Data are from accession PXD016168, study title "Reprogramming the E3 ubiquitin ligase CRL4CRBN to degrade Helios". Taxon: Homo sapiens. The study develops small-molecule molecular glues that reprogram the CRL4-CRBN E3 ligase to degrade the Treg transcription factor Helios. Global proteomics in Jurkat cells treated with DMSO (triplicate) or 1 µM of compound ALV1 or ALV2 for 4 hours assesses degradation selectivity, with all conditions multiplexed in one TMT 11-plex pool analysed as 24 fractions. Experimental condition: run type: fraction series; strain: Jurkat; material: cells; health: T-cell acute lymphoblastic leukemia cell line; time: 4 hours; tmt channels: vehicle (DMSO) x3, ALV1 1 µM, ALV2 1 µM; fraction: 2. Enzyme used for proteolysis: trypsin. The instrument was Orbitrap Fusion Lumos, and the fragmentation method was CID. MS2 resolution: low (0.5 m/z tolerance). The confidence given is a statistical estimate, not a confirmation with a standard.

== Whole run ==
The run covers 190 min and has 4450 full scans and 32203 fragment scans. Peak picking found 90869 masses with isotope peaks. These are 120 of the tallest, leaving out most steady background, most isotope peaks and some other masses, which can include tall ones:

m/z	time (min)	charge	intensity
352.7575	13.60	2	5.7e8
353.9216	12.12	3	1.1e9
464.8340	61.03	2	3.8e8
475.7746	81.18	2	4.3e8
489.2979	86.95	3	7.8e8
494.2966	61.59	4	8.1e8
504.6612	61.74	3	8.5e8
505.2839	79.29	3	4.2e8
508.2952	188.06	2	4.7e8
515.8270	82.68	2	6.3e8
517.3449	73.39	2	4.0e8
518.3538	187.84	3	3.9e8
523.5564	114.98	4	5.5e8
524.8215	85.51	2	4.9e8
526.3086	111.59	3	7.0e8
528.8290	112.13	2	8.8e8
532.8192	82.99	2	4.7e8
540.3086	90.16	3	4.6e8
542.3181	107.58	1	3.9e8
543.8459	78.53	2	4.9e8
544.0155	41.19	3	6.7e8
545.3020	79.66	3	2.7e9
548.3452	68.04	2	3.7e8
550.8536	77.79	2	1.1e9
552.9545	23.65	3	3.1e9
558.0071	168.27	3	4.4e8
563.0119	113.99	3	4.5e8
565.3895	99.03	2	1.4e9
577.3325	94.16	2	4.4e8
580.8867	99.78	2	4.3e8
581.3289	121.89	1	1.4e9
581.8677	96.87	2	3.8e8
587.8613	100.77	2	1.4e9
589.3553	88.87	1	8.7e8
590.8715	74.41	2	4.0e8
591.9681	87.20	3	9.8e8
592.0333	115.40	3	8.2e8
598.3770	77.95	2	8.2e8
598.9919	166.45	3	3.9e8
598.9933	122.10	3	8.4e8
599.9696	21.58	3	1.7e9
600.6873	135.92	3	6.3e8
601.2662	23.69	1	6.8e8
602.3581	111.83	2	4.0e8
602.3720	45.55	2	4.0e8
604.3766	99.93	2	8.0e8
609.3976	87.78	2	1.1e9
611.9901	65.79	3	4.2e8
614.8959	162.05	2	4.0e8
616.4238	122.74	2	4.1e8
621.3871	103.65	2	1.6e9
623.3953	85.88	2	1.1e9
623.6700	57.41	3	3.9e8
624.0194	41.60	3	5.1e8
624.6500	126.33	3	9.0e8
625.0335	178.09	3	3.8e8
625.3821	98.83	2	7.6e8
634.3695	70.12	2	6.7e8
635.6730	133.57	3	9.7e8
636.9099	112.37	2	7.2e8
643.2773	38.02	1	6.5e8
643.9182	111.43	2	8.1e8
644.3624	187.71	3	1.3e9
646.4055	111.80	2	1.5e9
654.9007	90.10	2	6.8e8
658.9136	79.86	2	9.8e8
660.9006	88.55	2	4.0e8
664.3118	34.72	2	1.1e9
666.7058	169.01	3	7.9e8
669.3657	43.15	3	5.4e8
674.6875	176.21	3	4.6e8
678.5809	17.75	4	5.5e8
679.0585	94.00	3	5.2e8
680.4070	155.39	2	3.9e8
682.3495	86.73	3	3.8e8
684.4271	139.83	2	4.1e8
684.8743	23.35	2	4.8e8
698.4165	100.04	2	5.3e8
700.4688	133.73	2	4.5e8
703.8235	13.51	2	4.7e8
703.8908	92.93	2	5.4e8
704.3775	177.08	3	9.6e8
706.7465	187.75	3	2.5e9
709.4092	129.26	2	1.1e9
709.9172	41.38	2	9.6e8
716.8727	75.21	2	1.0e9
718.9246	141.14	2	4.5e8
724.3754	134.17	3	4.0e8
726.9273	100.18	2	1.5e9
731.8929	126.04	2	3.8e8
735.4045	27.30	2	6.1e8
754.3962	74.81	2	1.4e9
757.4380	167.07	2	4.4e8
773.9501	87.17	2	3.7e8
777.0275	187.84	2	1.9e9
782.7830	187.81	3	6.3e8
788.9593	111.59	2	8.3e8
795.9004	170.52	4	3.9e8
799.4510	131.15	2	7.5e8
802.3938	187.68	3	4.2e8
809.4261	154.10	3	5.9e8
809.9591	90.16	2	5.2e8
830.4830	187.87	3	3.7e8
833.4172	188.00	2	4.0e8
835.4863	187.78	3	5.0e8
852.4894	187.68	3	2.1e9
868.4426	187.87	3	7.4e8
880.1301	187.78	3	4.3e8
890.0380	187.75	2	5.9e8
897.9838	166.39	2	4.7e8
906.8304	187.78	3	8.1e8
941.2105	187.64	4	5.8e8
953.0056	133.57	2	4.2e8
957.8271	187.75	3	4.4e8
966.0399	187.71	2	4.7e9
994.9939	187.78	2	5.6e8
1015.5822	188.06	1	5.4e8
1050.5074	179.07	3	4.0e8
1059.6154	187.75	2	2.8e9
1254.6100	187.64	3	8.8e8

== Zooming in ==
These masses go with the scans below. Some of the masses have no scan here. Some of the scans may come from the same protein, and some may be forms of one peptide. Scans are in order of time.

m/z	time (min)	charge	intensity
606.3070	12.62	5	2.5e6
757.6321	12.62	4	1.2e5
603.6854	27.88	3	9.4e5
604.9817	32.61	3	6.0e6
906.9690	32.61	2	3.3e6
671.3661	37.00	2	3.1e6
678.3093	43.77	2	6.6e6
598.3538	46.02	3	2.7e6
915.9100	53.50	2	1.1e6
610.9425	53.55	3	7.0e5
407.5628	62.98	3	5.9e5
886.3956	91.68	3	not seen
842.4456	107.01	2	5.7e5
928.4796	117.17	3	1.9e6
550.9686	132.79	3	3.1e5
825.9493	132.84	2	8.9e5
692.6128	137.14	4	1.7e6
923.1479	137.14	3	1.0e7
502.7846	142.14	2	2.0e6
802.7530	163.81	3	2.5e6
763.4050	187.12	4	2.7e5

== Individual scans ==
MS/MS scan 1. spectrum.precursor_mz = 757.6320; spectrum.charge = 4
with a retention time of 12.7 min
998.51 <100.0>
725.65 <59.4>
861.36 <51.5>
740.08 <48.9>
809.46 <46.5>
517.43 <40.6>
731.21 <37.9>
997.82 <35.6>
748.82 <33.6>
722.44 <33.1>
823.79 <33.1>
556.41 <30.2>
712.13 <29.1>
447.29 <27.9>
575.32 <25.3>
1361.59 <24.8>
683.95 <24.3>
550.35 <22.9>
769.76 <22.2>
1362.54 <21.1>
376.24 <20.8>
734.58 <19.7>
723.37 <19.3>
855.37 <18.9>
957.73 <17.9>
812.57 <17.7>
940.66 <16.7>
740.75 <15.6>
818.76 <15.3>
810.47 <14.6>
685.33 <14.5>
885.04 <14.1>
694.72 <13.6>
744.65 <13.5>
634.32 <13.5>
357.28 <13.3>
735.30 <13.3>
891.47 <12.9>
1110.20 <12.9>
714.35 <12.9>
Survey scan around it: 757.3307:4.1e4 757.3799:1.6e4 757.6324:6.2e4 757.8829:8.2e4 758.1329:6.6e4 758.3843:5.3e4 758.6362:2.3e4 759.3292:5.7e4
Shortlist:
1) (tmt)-QQNLSSSSNADQRPHDSHSFQAK(tmt) (firm, 99%)
Source protein: SWI/SNF-related matrix-associated actin-dependent regulator of chromatin subfamily A-like protein 1 (SMARCAL1, Q9NZC9)
Fragment assignments:
998.51 <100.0> [?]
725.65 <59.4> [?]
861.36 <51.5> [b21+++]
740.08 <48.9> [?]
809.46 <46.5> [y5+]
517.43 <40.6> [y7++]
731.21 <37.9> [?]
997.82 <35.6> [b16++]
748.82 <33.6> [?]
722.44 <33.1> [y4+]
823.79 <33.1> [b13++]
556.41 <30.2> [y12+++]
712.13 <29.1> [?]
447.29 <27.9> [y2+]
575.32 <25.3> [y3+]
1361.59 <24.8> [b11+]
683.95 <24.3> [?]
550.35 <22.9> [?]
769.76 <22.2> [y11++ or b19+++]
1362.54 <21.1> [b11+ 13C]
376.24 <20.8> [y1+]
734.58 <19.7> [?]
723.37 <19.3> [y4+ 13C]
855.37 <18.9> [?]
957.73 <17.9> [?]
812.57 <17.7> [?]
940.66 <16.7> [b15++]
740.75 <15.6> [?]
818.76 <15.3> [b20+++]
810.47 <14.6> [y5+ 13C]
685.33 <14.5> [y16+++ or a4+]
885.04 <14.1> [b22+++ or y22-H2O+++]
694.72 <13.6> [b17+++]
744.65 <13.5> [?]
634.32 <13.5> [?]
357.28 <13.3> [b4++]
735.30 <13.3> [?]
891.47 <12.9> [y13++]
1110.20 <12.9> [b18++]
714.35 <12.9> [y17+++]

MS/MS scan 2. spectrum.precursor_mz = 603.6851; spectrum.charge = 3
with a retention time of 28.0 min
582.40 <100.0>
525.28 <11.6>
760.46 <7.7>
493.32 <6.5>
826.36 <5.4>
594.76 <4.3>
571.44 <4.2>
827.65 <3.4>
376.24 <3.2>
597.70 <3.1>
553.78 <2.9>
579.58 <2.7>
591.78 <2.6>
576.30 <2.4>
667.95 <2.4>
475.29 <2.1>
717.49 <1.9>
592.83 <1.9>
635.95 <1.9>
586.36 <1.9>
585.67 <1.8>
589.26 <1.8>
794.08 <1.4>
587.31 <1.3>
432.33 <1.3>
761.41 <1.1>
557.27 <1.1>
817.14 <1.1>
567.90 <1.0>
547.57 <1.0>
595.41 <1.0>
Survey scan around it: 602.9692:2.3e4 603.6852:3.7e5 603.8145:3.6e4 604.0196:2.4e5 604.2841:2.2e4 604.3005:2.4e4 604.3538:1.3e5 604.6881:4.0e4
Shortlist:
1) (tmt)-K(tmt)M(ox)EADGVEVK(tmt) (firm, 99%)
Source protein: Protein Red (IK, Q13123)
Fragment assignments:
582.40 <100.0> [?]
525.28 <11.6> [b5++]
760.46 <7.7> [y5+]
493.32 <6.5> [?]
826.36 <5.4> [?]
594.76 <4.3> [?]
571.44 <4.2> [?]
827.65 <3.4> [?]
376.24 <3.2> [y1+]
597.70 <3.1> [p-H2O+++]
553.78 <2.9> [b6++]
579.58 <2.7> [?]
591.78 <2.6> [?]
576.30 <2.4> [?]
667.95 <2.4> [b8++]
475.29 <2.1> [y2+]
717.49 <1.9> [?]
592.83 <1.9> [?]
635.95 <1.9> [?]
586.36 <1.9> [?]
585.67 <1.8> [?]
589.26 <1.8> [?]
794.08 <1.4> [?]
587.31 <1.3> [?]
432.33 <1.3> [?]
761.41 <1.1> [y5+ 13C]
557.27 <1.1> [?]
817.14 <1.1> [?]
567.90 <1.0> [?]
547.57 <1.0> [?]
595.41 <1.0> [?]

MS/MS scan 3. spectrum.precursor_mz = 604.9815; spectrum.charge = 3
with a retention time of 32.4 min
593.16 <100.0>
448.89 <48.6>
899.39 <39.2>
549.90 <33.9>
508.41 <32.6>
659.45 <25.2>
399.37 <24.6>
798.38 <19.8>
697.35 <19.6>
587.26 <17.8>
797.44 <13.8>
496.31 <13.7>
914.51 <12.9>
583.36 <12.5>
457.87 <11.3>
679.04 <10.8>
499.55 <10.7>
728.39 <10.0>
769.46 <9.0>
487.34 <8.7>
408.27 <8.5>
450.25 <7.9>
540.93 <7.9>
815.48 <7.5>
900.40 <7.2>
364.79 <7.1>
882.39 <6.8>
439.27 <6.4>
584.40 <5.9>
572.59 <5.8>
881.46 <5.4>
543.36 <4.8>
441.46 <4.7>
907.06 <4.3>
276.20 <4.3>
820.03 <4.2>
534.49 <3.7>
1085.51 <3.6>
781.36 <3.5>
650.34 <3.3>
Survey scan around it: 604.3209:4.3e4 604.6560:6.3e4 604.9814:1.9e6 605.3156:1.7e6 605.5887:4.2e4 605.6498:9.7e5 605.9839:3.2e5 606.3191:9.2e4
Shortlist:
1) (tmt)-EQLQSVTTNSGYTR (firm, 99%)
Source protein: TP53-binding protein 1 (TP53BP1, Q12888)
Fragment assignments:
593.16 <100.0> [?]
448.89 <48.6> [?]
899.39 <39.2> [y8+]
549.90 <33.9> [b8-H2O++]
508.41 <32.6> [b7++]
659.45 <25.2> [b10++]
399.37 <24.6> [?]
798.38 <19.8> [y7+]
697.35 <19.6> [y6+]
587.26 <17.8> [?]
797.44 <13.8> [b5-H2O+]
496.31 <13.7> [y4+]
914.51 <12.9> [b6+]
583.36 <12.5> [y5+ or b3-NH3+]
457.87 <11.3> [b6++]
679.04 <10.8> [b11-H2O++]
499.55 <10.7> [b7-H2O++ or y9++]
728.39 <10.0> [b4+]
769.46 <9.0> [b12++]
487.34 <8.7> [b2+]
408.27 <8.5> [b5++]
450.25 <7.9> [y8++]
540.93 <7.9> [?]
815.48 <7.5> [b5+]
900.40 <7.2> [y8+ 13C]
364.79 <7.1> [?]
882.39 <6.8> [y8-NH3+]
439.27 <6.4> [y3+]
584.40 <5.9> [?]
572.59 <5.8> [?]
881.46 <5.4> [y8-H2O+]
543.36 <4.8> [y10++]
441.46 <4.7> [?]
907.06 <4.3> [?]
276.20 <4.3> [y2+]
820.03 <4.2> [b13++]
534.49 <3.7> [?]
1085.51 <3.6> [y10+]
781.36 <3.5> [y7-NH3+]
650.34 <3.3> [b10-H2O++]

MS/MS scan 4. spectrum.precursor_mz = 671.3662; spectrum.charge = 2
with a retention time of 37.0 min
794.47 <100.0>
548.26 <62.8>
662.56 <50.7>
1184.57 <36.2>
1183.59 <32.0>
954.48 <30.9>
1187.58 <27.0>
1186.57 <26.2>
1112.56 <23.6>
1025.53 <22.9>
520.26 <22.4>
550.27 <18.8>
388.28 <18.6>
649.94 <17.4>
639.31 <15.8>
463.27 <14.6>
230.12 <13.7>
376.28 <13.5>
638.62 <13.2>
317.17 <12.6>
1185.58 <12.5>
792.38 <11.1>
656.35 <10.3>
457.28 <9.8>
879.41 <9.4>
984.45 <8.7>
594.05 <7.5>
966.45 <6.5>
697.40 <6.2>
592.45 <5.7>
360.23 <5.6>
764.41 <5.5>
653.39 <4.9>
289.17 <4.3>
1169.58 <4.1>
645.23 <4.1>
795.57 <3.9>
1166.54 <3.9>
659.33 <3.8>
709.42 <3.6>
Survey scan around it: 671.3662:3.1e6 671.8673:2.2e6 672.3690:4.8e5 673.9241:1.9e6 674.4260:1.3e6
Shortlist:
1) (tmt)-SAC(cam)PFSSK(tmt) (firm, 99%)
Source protein: Activity-dependent neuroprotector homeobox protein (ADNP, Q9H2P0)
Fragment assignments:
794.47 <100.0> [y5+]
548.26 <62.8> [b3+]
662.56 <50.7> [p-H2O++]
1184.57 <36.2> [?]
1183.59 <32.0> [?]
954.48 <30.9> [y6+]
1187.58 <27.0> [?]
1186.57 <26.2> [?]
1112.56 <23.6> [?]
1025.53 <22.9> [y7+]
520.26 <22.4> [a3+]
550.27 <18.8> [y3+]
388.28 <18.6> [b2+]
649.94 <17.4> [?]
639.31 <15.8> [?]
463.27 <14.6> [y2+]
230.12 <13.7> [?]
376.28 <13.5> [y1+]
638.62 <13.2> [?]
317.17 <12.6> [b1+]
1185.58 <12.5> [?]
792.38 <11.1> [b5+]
656.35 <10.3> [?]
457.28 <9.8> [?]
879.41 <9.4> [b6+]
984.45 <8.7> [?]
594.05 <7.5> [?]
966.45 <6.5> [b7+]
697.40 <6.2> [y4+]
592.45 <5.7> [?]
360.23 <5.6> [a2+]
764.41 <5.5> [a5+]
653.39 <4.9> [?]
289.17 <4.3> [a1+]
1169.58 <4.1> [?]
645.23 <4.1> [b4+]
795.57 <3.9> [y5+ 13C]
1166.54 <3.9> [?]
659.33 <3.8> [?]
709.42 <3.6> [?]

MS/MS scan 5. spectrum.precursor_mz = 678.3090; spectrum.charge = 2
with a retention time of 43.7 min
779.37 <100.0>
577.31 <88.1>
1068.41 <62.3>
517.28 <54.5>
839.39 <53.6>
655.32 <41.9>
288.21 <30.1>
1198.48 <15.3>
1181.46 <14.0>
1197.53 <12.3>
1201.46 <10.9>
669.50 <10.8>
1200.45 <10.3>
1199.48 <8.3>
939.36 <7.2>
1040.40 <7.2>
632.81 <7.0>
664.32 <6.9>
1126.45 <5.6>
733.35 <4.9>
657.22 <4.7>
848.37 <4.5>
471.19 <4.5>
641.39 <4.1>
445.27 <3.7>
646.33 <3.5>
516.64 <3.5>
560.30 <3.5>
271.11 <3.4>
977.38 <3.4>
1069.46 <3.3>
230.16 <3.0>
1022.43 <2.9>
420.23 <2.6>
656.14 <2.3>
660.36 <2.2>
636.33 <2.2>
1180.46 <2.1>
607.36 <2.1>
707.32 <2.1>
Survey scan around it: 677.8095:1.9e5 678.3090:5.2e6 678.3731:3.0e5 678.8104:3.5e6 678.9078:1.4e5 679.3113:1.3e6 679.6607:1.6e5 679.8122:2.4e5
Shortlist:
1) (tmt)-GS(fo)DFDC(cam)ELR (good, 90%)
Source protein: Heterogeneous nuclear ribonucleoprotein K (HNRNPK, P61978)
Fragment assignments:
779.37 <100.0> [b5+]
577.31 <88.1> [y4+]
1068.41 <62.3> [b7+]
517.28 <54.5> [b3+]
839.39 <53.6> [y6+]
655.32 <41.9> [?]
288.21 <30.1> [y2+]
1198.48 <15.3> [?]
1181.46 <14.0> [b8+]
1197.53 <12.3> [?]
1201.46 <10.9> [?]
669.50 <10.8> [p-H2O++]
1200.45 <10.3> [?]
1199.48 <8.3> [?]
939.36 <7.2> [b6+]
1040.40 <7.2> [a7+]
632.81 <7.0> [?]
664.32 <6.9> [b4+]
1126.45 <5.6> [?]
733.35 <4.9> [?]
657.22 <4.7> [?]
848.37 <4.5> [?]
471.19 <4.5> [?]
641.39 <4.1> [?]
445.27 <3.7> [?]
646.33 <3.5> [b4-H2O+]
516.64 <3.5> [?]
560.30 <3.5> [y4-NH3+]
271.11 <3.4> [y2-NH3+]
977.38 <3.4> [?]
1069.46 <3.3> [?]
230.16 <3.0> [?]
1022.43 <2.9> [?]
420.23 <2.6> [y6++]
656.14 <2.3> [?]
660.36 <2.2> [?]
636.33 <2.2> [a4+]
1180.46 <2.1> [?]
607.36 <2.1> [?]
707.32 <2.1> [?]

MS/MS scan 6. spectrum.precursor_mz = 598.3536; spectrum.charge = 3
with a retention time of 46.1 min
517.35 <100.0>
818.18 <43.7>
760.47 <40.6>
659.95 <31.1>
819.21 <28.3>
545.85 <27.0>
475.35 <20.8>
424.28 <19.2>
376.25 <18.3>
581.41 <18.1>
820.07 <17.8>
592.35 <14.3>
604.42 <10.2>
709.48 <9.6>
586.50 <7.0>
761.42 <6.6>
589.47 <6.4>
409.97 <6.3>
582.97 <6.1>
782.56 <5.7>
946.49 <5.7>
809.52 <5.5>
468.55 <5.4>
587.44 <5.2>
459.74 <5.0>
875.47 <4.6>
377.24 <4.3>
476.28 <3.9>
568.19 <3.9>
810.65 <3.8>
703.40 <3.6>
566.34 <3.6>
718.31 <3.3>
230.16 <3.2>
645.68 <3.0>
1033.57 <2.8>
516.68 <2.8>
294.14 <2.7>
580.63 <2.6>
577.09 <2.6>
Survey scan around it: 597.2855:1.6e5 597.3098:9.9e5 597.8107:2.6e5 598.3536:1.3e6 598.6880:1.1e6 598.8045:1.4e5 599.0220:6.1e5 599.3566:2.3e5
Against scan 2, the neutral mass is about 15.99 Da lighter. Shared peaks include that scan's y1+, y2+ and y5+. Moved by the same mass, divided by the ion's charge: that scan's b5++ to 517.35, b6++ to 545.85, b8++ to 659.95.
Shortlist:
1) (tmt)-K(tmt)MEADGVEVK(tmt) (firm, 99%)
Source protein: Protein Red (IK, Q13123)
Fragment assignments:
517.35 <100.0> [b5++]
818.18 <43.7> [?]
760.47 <40.6> [y5+]
659.95 <31.1> [b8++]
819.21 <28.3> [?]
545.85 <27.0> [b6++]
475.35 <20.8> [y2+]
424.28 <19.2> [b3++]
376.25 <18.3> [y1+]
581.41 <18.1> [?]
820.07 <17.8> [?]
592.35 <14.3> [p-H2O+++]
604.42 <10.2> [y3+]
709.48 <9.6> [b9++]
586.50 <7.0> [?]
761.42 <6.6> [y5+ 13C]
589.47 <6.4> [?]
409.97 <6.3> [?]
582.97 <6.1> [?]
782.56 <5.7> [?]
946.49 <5.7> [y7+]
809.52 <5.5> [?]
468.55 <5.4> [?]
587.44 <5.2> [?]
459.74 <5.0> [b4++]
875.47 <4.6> [y6+]
377.24 <4.3> [y1+ 13C]
476.28 <3.9> [y2+ 13C]
568.19 <3.9> [?]
810.65 <3.8> [?]
703.40 <3.6> [y4+]
566.34 <3.6> [?]
718.31 <3.3> [?]
230.16 <3.2> [?]
645.68 <3.0> [?]
1033.57 <2.8> [b5+]
516.68 <2.8> [?]
294.14 <2.7> [?]
580.63 <2.6> [?]
577.09 <2.6> [?]

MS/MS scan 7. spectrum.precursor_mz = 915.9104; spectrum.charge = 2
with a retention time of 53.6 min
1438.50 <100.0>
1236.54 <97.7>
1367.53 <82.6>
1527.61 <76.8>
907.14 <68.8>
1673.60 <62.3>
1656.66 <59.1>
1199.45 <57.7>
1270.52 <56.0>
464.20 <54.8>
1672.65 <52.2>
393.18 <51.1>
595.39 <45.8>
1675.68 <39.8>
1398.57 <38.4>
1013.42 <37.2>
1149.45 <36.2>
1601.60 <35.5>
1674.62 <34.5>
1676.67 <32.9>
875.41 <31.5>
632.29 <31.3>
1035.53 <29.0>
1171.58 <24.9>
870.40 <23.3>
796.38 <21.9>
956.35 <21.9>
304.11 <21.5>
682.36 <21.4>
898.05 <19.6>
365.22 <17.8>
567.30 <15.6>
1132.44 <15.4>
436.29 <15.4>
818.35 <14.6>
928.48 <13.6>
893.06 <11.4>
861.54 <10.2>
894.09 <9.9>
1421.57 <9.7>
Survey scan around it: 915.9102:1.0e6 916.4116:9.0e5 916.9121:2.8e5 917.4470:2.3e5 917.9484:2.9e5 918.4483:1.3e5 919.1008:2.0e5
Shortlist:
1) (tmt)-YAMSNC(cam)GWAQEER (firm, 99%)
Source protein: Sorting nexin-11 (SNX11, Q9Y5W9)
Fragment assignments:
1438.50 <100.0> [y12+]
1236.54 <97.7> [y10+]
1367.53 <82.6> [y11+]
1527.61 <76.8> [b11+]
907.14 <68.8> [p-H2O++]
1673.60 <62.3> [?]
1656.66 <59.1> [b12+]
1199.45 <57.7> [b8+]
1270.52 <56.0> [b9+]
464.20 <54.8> [b2+]
1672.65 <52.2> [?]
393.18 <51.1> [b1+]
595.39 <45.8> [b3+]
1675.68 <39.8> [?]
1398.57 <38.4> [b10+]
1013.42 <37.2> [b7+]
1149.45 <36.2> [y9+]
1601.60 <35.5> [?]
1674.62 <34.5> [?]
1676.67 <32.9> [?]
875.41 <31.5> [y7+]
632.29 <31.3> [y5+]
1035.53 <29.0> [y8+]
1171.58 <24.9> [a8+]
870.40 <23.3> [?]
796.38 <21.9> [b5+]
956.35 <21.9> [b6+]
304.11 <21.5> [y2+]
682.36 <21.4> [b4+]
898.05 <19.6> [?]
365.22 <17.8> [a1+]
567.30 <15.6> [a3+]
1132.44 <15.4> [y9-NH3+]
436.29 <15.4> [a2+]
818.35 <14.6> [y6+]
928.48 <13.6> [a6+]
893.06 <11.4> [?]
861.54 <10.2> [?]
894.09 <9.9> [?]
1421.57 <9.7> [y12-NH3+]

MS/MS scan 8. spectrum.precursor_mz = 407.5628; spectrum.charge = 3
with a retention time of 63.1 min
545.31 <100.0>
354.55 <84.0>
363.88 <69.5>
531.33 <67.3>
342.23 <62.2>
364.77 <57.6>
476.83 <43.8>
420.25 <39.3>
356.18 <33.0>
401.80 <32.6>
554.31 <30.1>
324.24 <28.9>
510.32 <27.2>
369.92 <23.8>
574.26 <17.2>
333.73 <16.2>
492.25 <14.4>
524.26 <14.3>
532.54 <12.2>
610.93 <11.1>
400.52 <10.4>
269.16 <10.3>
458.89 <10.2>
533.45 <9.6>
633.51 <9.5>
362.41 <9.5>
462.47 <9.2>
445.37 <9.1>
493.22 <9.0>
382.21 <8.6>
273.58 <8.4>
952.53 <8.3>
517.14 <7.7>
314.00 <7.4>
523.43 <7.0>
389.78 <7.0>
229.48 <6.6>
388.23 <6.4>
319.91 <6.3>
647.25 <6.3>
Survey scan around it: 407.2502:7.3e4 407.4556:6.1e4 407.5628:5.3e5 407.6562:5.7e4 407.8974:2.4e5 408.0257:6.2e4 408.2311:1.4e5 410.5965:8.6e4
Shortlist:
1) (tmt)-TGWHQLHL (firm, 99%)
Source protein: Isoform 4 of Chromatin modification-related protein MEAF6 (MEAF6, Q9HAF1-4)
Fragment assignments:
545.31 <100.0> [b7++]
354.55 <84.0> [?]
363.88 <69.5> [b7+++]
531.33 <67.3> [?]
342.23 <62.2> [?]
364.77 <57.6> [?]
476.83 <43.8> [b6++]
420.25 <39.3> [b5++]
356.18 <33.0> [b4++]
401.80 <32.6> [p-H2O+++]
554.31 <30.1> [?]
324.24 <28.9> [y5++]
510.32 <27.2> [y4+]
369.92 <23.8> [?]
574.26 <17.2> [b3+]
333.73 <16.2> [?]
492.25 <14.4> [?]
524.26 <14.3> [?]
532.54 <12.2> [?]
610.93 <11.1> [?]
400.52 <10.4> [?]
269.16 <10.3> [y2+]
458.89 <10.2> [?]
533.45 <9.6> [?]
633.51 <9.5> [?]
362.41 <9.5> [?]
462.47 <9.2> [?]
445.37 <9.1> [?]
493.22 <9.0> [?]
382.21 <8.6> [y3+]
273.58 <8.4> [?]
952.53 <8.3> [b6+]
517.14 <7.7> [?]
314.00 <7.4> [?]
523.43 <7.0> [?]
389.78 <7.0> [?]
229.48 <6.6> [?]
388.23 <6.4> [b2+]
319.91 <6.3> [?]
647.25 <6.3> [y5+]

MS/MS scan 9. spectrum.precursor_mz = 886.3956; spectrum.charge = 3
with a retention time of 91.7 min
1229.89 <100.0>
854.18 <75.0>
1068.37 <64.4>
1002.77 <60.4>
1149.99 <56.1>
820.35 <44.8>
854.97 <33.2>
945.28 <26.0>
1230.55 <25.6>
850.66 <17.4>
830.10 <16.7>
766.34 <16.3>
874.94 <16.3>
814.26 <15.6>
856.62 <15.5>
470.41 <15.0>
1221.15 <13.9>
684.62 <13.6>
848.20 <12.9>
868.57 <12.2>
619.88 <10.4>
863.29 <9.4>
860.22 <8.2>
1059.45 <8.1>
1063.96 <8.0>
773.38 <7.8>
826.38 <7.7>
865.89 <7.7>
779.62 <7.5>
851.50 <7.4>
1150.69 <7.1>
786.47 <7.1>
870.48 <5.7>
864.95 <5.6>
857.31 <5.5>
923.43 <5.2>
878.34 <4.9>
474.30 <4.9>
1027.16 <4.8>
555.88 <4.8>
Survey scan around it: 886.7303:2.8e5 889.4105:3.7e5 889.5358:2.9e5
Shortlist:
1) AQC(cam)YMDTEQYEEAVRDYEK(tmt) (firm, 99%)
Source protein: DnaJ homolog subfamily C member 7 (DNAJC7, Q99615)
Fragment assignments:
1229.89 <100.0> [y17++]
854.18 <75.0> [?]
1068.37 <64.4> [y15++]
1002.77 <60.4> [y14++]
1149.99 <56.1> [y16++]
820.35 <44.8> [y17+++]
854.97 <33.2> [?]
945.28 <26.0> [y13++]
1230.55 <25.6> [?]
850.66 <17.4> [?]
830.10 <16.7> [y11++]
766.34 <16.3> [?]
874.94 <16.3> [?]
814.26 <15.6> [?]
856.62 <15.5> [?]
470.41 <15.0> [y5++]
1221.15 <13.9> [?]
684.62 <13.6> [y9++]
848.20 <12.9> [?]
868.57 <12.2> [?]
619.88 <10.4> [y8++]
863.29 <9.4> [?]
860.22 <8.2> [b14++]
1059.45 <8.1> [y15-NH3++ or y15-H2O++]
1063.96 <8.0> [?]
773.38 <7.8> [?]
826.38 <7.7> [?]
865.89 <7.7> [?]
779.62 <7.5> [?]
851.50 <7.4> [?]
1150.69 <7.1> [?]
786.47 <7.1> [?]
870.48 <5.7> [b7+]
864.95 <5.6> [?]
857.31 <5.5> [?]
923.43 <5.2> [?]
878.34 <4.9> [?]
474.30 <4.9> [?]
1027.16 <4.8> [?]
555.88 <4.8> [?]

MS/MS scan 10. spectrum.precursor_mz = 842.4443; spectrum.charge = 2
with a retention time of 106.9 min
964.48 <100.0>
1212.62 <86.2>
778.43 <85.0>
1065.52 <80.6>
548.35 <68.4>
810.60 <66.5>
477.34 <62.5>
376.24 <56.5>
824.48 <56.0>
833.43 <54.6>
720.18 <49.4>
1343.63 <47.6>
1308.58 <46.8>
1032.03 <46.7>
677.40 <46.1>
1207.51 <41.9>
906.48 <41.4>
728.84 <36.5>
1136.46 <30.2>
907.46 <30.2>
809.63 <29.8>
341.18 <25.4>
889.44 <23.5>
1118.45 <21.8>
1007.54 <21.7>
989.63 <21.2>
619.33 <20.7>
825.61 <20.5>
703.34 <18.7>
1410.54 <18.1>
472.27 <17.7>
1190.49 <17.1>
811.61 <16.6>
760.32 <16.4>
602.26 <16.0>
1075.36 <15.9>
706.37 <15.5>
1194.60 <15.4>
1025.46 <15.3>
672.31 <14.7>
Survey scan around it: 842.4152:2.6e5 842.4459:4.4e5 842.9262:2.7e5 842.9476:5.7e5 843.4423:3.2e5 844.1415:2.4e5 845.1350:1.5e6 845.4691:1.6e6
Shortlist:
1) NILMFTGETEATK(tmt) (firm, 99%)
Source protein: RNA polymerase-associated protein CTR9 homolog (CTR9, Q6PD62)
Fragment assignments:
964.48 <100.0> [y7+]
1212.62 <86.2> [y9+]
778.43 <85.0> [y5+]
1065.52 <80.6> [y8+]
548.35 <68.4> [y3+]
810.60 <66.5> [?]
477.34 <62.5> [y2+]
376.24 <56.5> [y1+]
824.48 <56.0> [?]
833.43 <54.6> [p-H2O++]
720.18 <49.4> [?]
1343.63 <47.6> [y10+]
1308.58 <46.8> [b12+]
1032.03 <46.7> [?]
677.40 <46.1> [y4+]
1207.51 <41.9> [b11+]
906.48 <41.4> [b8+]
728.84 <36.5> [y11++]
1136.46 <30.2> [b10+]
907.46 <30.2> [y6+]
809.63 <29.8> [?]
341.18 <25.4> [b3+]
889.44 <23.5> [y6-H2O+ or b8-NH3+]
1118.45 <21.8> [b10-H2O+]
1007.54 <21.7> [b9+]
989.63 <21.2> [?]
619.33 <20.7> [b5+]
825.61 <20.5> [?]
703.34 <18.7> [b6-NH3+]
1410.54 <18.1> [?]
472.27 <17.7> [b4+]
1190.49 <17.1> [b11-NH3+]
811.61 <16.6> [?]
760.32 <16.4> [b7-NH3+]
602.26 <16.0> [b5-NH3+]
1075.36 <15.9> [?]
706.37 <15.5> [?]
1194.60 <15.4> [y9-H2O+]
1025.46 <15.3> [?]
672.31 <14.7> [y10++]

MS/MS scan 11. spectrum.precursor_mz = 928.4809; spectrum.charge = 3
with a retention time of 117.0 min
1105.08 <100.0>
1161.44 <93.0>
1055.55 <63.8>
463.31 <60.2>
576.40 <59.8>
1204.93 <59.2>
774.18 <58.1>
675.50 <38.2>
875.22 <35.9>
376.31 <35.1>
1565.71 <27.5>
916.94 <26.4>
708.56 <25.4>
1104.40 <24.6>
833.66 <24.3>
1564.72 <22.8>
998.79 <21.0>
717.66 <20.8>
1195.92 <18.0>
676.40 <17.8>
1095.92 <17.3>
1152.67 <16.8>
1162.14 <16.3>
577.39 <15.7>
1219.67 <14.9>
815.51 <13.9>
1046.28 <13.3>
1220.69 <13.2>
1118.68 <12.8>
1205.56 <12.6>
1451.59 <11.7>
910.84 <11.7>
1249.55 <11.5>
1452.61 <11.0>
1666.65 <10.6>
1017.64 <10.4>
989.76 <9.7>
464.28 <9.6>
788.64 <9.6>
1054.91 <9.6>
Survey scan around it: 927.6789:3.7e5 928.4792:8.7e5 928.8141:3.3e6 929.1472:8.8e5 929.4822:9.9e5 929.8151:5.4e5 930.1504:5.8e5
Shortlist:
1) (tmt)-ADC(cam)PTM(ox)EAQTTLTTNDIVISK(tmt) (firm, 99%)
Source protein: Protein Red (IK, Q13123)
Fragment assignments:
1105.08 <100.0> [?]
1161.44 <93.0> [b19++]
1055.55 <63.8> [?]
463.31 <60.2> [y2+]
576.40 <59.8> [y3+]
1204.93 <59.2> [b20++]
774.18 <58.1> [b12-H2O++ or b5+]
675.50 <38.2> [y4+]
875.22 <35.9> [b14-H2O++]
376.31 <35.1> [y1+]
1565.71 <27.5> [b12+ 13C]
916.94 <26.4> [?]
708.56 <25.4> [y11-H2O++]
1104.40 <24.6> [b18++ or y18++]
833.66 <24.3> [b13++]
1564.72 <22.8> [b12+]
998.79 <21.0> [b16++]
717.66 <20.8> [y11++]
1195.92 <18.0> [?]
676.40 <17.8> [y4+ 13C]
1095.92 <17.3> [?]
1152.67 <16.8> [?]
1162.14 <16.3> [?]
577.39 <15.7> [y3+ 13C]
1219.67 <14.9> [y9+]
815.51 <13.9> [?]
1046.28 <13.3> [b17-H2O++]
1220.69 <13.2> [y9+ 13C]
1118.68 <12.8> [y8+]
1205.56 <12.6> [?]
1451.59 <11.7> [b11+]
910.84 <11.7> [?]
1249.55 <11.5> [b9+]
1452.61 <11.0> [b11+ 13C]
1666.65 <10.6> [?]
1017.64 <10.4> [y7+]
989.76 <9.7> [?]
464.28 <9.6> [y2+ 13C]
788.64 <9.6> [y5+]
1054.91 <9.6> [b17++]

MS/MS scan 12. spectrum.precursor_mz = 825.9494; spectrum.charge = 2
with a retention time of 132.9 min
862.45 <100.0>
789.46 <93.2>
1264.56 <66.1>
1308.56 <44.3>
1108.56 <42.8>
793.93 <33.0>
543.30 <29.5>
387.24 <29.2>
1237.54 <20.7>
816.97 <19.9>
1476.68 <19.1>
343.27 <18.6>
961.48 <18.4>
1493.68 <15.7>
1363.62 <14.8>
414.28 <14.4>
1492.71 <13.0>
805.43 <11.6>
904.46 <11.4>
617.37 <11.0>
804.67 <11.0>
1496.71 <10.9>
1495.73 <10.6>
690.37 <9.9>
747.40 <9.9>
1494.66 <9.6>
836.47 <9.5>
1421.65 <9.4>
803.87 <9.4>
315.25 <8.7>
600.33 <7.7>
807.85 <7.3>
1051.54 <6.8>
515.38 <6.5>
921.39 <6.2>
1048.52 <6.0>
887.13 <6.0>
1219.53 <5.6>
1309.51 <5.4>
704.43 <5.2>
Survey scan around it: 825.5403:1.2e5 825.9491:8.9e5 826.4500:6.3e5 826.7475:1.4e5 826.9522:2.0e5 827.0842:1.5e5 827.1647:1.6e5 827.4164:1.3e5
Shortlist:
1) (tmt)-LAEGFDVSTDVIR (firm, 99%)
Source protein: Neugrin (NGRN, Q9NPE2)
Fragment assignments:
862.45 <100.0> [b6+]
789.46 <93.2> [y7+]
1264.56 <66.1> [b10+]
1308.56 <44.3> [y12+]
1108.56 <42.8> [y10+]
793.93 <33.0> [?]
543.30 <29.5> [b3+]
387.24 <29.2> [y3+]
1237.54 <20.7> [y11+]
816.97 <19.9> [p-H2O++]
1476.68 <19.1> [b12+]
343.27 <18.6> [b1+]
961.48 <18.4> [b7+]
1493.68 <15.7> [?]
1363.62 <14.8> [b11+]
414.28 <14.4> [b2+]
1492.71 <13.0> [?]
805.43 <11.6> [?]
904.46 <11.4> [y8+]
617.37 <11.0> [?]
804.67 <11.0> [?]
1496.71 <10.9> [?]
1495.73 <10.6> [?]
690.37 <9.9> [y6+]
747.40 <9.9> [b5+]
1494.66 <9.6> [?]
836.47 <9.5> [?]
1421.65 <9.4> [?]
803.87 <9.4> [?]
315.25 <8.7> [a1+]
600.33 <7.7> [b4+]
807.85 <7.3> [?]
1051.54 <6.8> [y9+]
515.38 <6.5> [a3+]
921.39 <6.2> [?]
1048.52 <6.0> [b8+]
887.13 <6.0> [?]
1219.53 <5.6> [y11-H2O+]
1309.51 <5.4> [y12+ 13C]
704.43 <5.2> [?]

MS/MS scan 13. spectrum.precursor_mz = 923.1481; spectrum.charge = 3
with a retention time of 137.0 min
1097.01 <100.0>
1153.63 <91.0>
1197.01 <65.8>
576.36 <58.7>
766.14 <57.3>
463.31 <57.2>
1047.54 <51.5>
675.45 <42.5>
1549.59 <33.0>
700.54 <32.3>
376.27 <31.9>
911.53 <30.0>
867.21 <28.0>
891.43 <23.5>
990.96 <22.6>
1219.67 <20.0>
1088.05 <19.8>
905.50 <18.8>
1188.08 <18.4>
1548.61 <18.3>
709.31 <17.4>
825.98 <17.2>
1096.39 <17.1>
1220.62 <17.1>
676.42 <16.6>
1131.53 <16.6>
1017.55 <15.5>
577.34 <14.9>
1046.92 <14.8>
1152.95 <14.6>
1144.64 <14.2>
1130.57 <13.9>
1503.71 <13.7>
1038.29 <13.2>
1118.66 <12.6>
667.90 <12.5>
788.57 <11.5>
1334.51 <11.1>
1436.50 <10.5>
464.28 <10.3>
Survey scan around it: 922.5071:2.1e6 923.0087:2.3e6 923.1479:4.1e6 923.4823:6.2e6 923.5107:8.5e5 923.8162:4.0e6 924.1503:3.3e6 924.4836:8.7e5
Compared with scan 11, this peptide measures about 16.00 Da lighter. The peaks in common include scan 11's y1+, y2+, y3+, y4+, y5+, y7+, y8+ and y9+. Moved by the same mass, divided by the ion's charge: that scan's b12+ to 1548.61, b17++ to 1046.92, b19++ to 1152.95, b20++ to 1197.01.
Shortlist:
1) (tmt)-ADC(cam)PTMEAQTTLTTNDIVISK(tmt) (firm, 99%)
Source protein: Protein Red (IK, Q13123)
Fragment assignments:
1097.01 <100.0> [?]
1153.63 <91.0> [?]
1197.01 <65.8> [b20++]
576.36 <58.7> [y3+]
766.14 <57.3> [b12-H2O++]
463.31 <57.2> [y2+]
1047.54 <51.5> [?]
675.45 <42.5> [y4+]
1549.59 <33.0> [?]
700.54 <32.3> [?]
376.27 <31.9> [y1+]
911.53 <30.0> [?]
867.21 <28.0> [?]
891.43 <23.5> [?]
990.96 <22.6> [?]
1219.67 <20.0> [y9+]
1088.05 <19.8> [?]
905.50 <18.8> [b6+]
1188.08 <18.4> [b20-H2O++ or b20-NH3++]
1548.61 <18.3> [b12+]
709.31 <17.4> [b11-H2O++]
825.98 <17.2> [?]
1096.39 <17.1> [b18++ or y18++]
1220.62 <17.1> [y9+ 13C]
676.42 <16.6> [y4+ 13C]
1131.53 <16.6> [?]
1017.55 <15.5> [y7+]
577.34 <14.9> [y3+ 13C]
1046.92 <14.8> [b17++]
1152.95 <14.6> [b19++]
1144.64 <14.2> [?]
1130.57 <13.9> [?]
1503.71 <13.7> [?]
1038.29 <13.2> [?]
1118.66 <12.6> [y8+]
667.90 <12.5> [b10++]
788.57 <11.5> [y5+]
1334.51 <11.1> [b10+]
1436.50 <10.5> [?]
464.28 <10.3> [y2+ 13C]

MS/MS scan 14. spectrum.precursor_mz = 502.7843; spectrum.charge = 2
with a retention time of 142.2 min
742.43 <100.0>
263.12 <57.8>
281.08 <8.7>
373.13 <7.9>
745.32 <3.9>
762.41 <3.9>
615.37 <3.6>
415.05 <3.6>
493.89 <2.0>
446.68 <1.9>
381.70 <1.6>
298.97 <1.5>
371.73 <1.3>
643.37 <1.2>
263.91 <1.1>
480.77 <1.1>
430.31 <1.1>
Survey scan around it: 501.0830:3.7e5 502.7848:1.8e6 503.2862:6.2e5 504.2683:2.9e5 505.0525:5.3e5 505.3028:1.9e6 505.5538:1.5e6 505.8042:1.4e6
Shortlist: unknown

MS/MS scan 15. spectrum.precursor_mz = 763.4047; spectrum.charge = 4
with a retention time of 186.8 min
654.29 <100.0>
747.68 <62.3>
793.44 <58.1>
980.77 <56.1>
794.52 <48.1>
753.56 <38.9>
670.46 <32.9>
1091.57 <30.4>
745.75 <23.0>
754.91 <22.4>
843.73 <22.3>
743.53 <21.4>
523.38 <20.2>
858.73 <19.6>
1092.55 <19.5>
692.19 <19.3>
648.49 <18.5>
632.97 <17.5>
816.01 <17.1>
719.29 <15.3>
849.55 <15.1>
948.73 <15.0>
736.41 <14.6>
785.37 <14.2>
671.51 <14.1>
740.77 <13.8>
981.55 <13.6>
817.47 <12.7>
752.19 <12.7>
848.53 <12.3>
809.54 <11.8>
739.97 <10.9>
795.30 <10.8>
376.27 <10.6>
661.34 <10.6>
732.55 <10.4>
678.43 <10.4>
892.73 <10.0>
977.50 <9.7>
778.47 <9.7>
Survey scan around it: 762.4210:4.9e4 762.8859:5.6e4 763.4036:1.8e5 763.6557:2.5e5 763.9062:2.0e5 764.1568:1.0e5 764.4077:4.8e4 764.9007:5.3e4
Shortlist:
1) (tmt)-AYTIDPSNPM(ox)VLNHLANHFFFK(tmt) (good, 90%)
Source protein: RNA polymerase-associated protein CTR9 homolog (CTR9, Q6PD62)
Fragment assignments:
654.29 <100.0> [y14+++]
747.68 <62.3> [?]
793.44 <58.1> [b5+]
980.77 <56.1> [y14++]
794.52 <48.1> [?]
753.56 <38.9> [y17+++]
670.46 <32.9> [y3+]
1091.57 <30.4> [b8+]
745.75 <23.0> [?]
754.91 <22.4> [?]
843.73 <22.3> [b20+++]
743.53 <21.4> [?]
523.38 <20.2> [y2+]
858.73 <19.6> [y12++]
1092.55 <19.5> [b8+ 13C]
692.19 <19.3> [y15+++]
648.49 <18.5> [?]
632.97 <17.5> [?]
816.01 <17.1> [?]
719.29 <15.3> [?]
849.55 <15.1> [?]
948.73 <15.0> [?]
736.41 <14.6> [?]
785.37 <14.2> [?]
671.51 <14.1> [y3+ 13C]
740.77 <13.8> [?]
981.55 <13.6> [?]
817.47 <12.7> [y4+]
752.19 <12.7> [?]
848.53 <12.3> [?]
809.54 <11.8> [?]
739.97 <10.9> [?]
795.30 <10.8> [?]
376.27 <10.6> [y1+]
661.34 <10.6> [?]
732.55 <10.4> [?]
678.43 <10.4> [b4+]
892.73 <10.0> [b21+++]
977.50 <9.7> [b7+]
778.47 <9.7> [?]

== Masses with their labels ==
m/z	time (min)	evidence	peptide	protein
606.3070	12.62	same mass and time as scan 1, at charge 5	(tmt)-QQNLSSSSNADQRPHDSHSFQAK(tmt)	SMARCAL1
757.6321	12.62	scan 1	(tmt)-QQNLSSSSNADQRPHDSHSFQAK(tmt)	SMARCAL1
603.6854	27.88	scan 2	(tmt)-K(tmt)M(ox)EADGVEVK(tmt)	IK
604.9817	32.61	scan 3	(tmt)-EQLQSVTTNSGYTR	TP53BP1
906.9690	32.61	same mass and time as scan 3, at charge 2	(tmt)-EQLQSVTTNSGYTR	TP53BP1
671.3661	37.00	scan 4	(tmt)-SAC(cam)PFSSK(tmt)	ADNP
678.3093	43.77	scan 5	(tmt)-GS(fo)DFDC(cam)ELR	HNRNPK
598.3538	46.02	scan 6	(tmt)-K(tmt)MEADGVEVK(tmt)	IK
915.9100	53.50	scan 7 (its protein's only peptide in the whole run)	(tmt)-YAMSNC(cam)GWAQEER	SNX11 (rests on one peptide)
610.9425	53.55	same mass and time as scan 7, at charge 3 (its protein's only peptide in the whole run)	(tmt)-YAMSNC(cam)GWAQEER	SNX11 (rests on one peptide)
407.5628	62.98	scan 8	(tmt)-TGWHQLHL	MEAF6
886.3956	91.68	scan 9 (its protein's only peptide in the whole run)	AQC(cam)YMDTEQYEEAVRDYEK(tmt)	DNAJC7 (rests on one peptide)
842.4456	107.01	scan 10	NILMFTGETEATK(tmt)	CTR9
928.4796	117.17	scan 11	(tmt)-ADC(cam)PTM(ox)EAQTTLTTNDIVISK(tmt)	IK
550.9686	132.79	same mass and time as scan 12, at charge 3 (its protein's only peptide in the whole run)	(tmt)-LAEGFDVSTDVIR	NGRN (rests on one peptide)
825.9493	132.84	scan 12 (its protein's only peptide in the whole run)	(tmt)-LAEGFDVSTDVIR	NGRN (rests on one peptide)
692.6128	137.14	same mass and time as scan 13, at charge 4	(tmt)-ADC(cam)PTMEAQTTLTTNDIVISK(tmt)	IK
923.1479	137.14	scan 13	(tmt)-ADC(cam)PTMEAQTTLTTNDIVISK(tmt)	IK
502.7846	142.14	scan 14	unassigned	-
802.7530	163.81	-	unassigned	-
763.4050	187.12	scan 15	(tmt)-AYTIDPSNPM(ox)VLNHLANHFFFK(tmt)	CTR9

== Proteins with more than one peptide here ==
- Scans 2, 6, 11 and 13: 2 peptides of Protein Red (IK, Q13123). These scans cover residues 261-281 and 544-553 of its 557 residues.
- Scans 10 and 15: 2 peptides of RNA polymerase-associated protein CTR9 homolog (CTR9, Q6PD62). These scans cover residues 261-282 and 887-899 of its 1173 residues.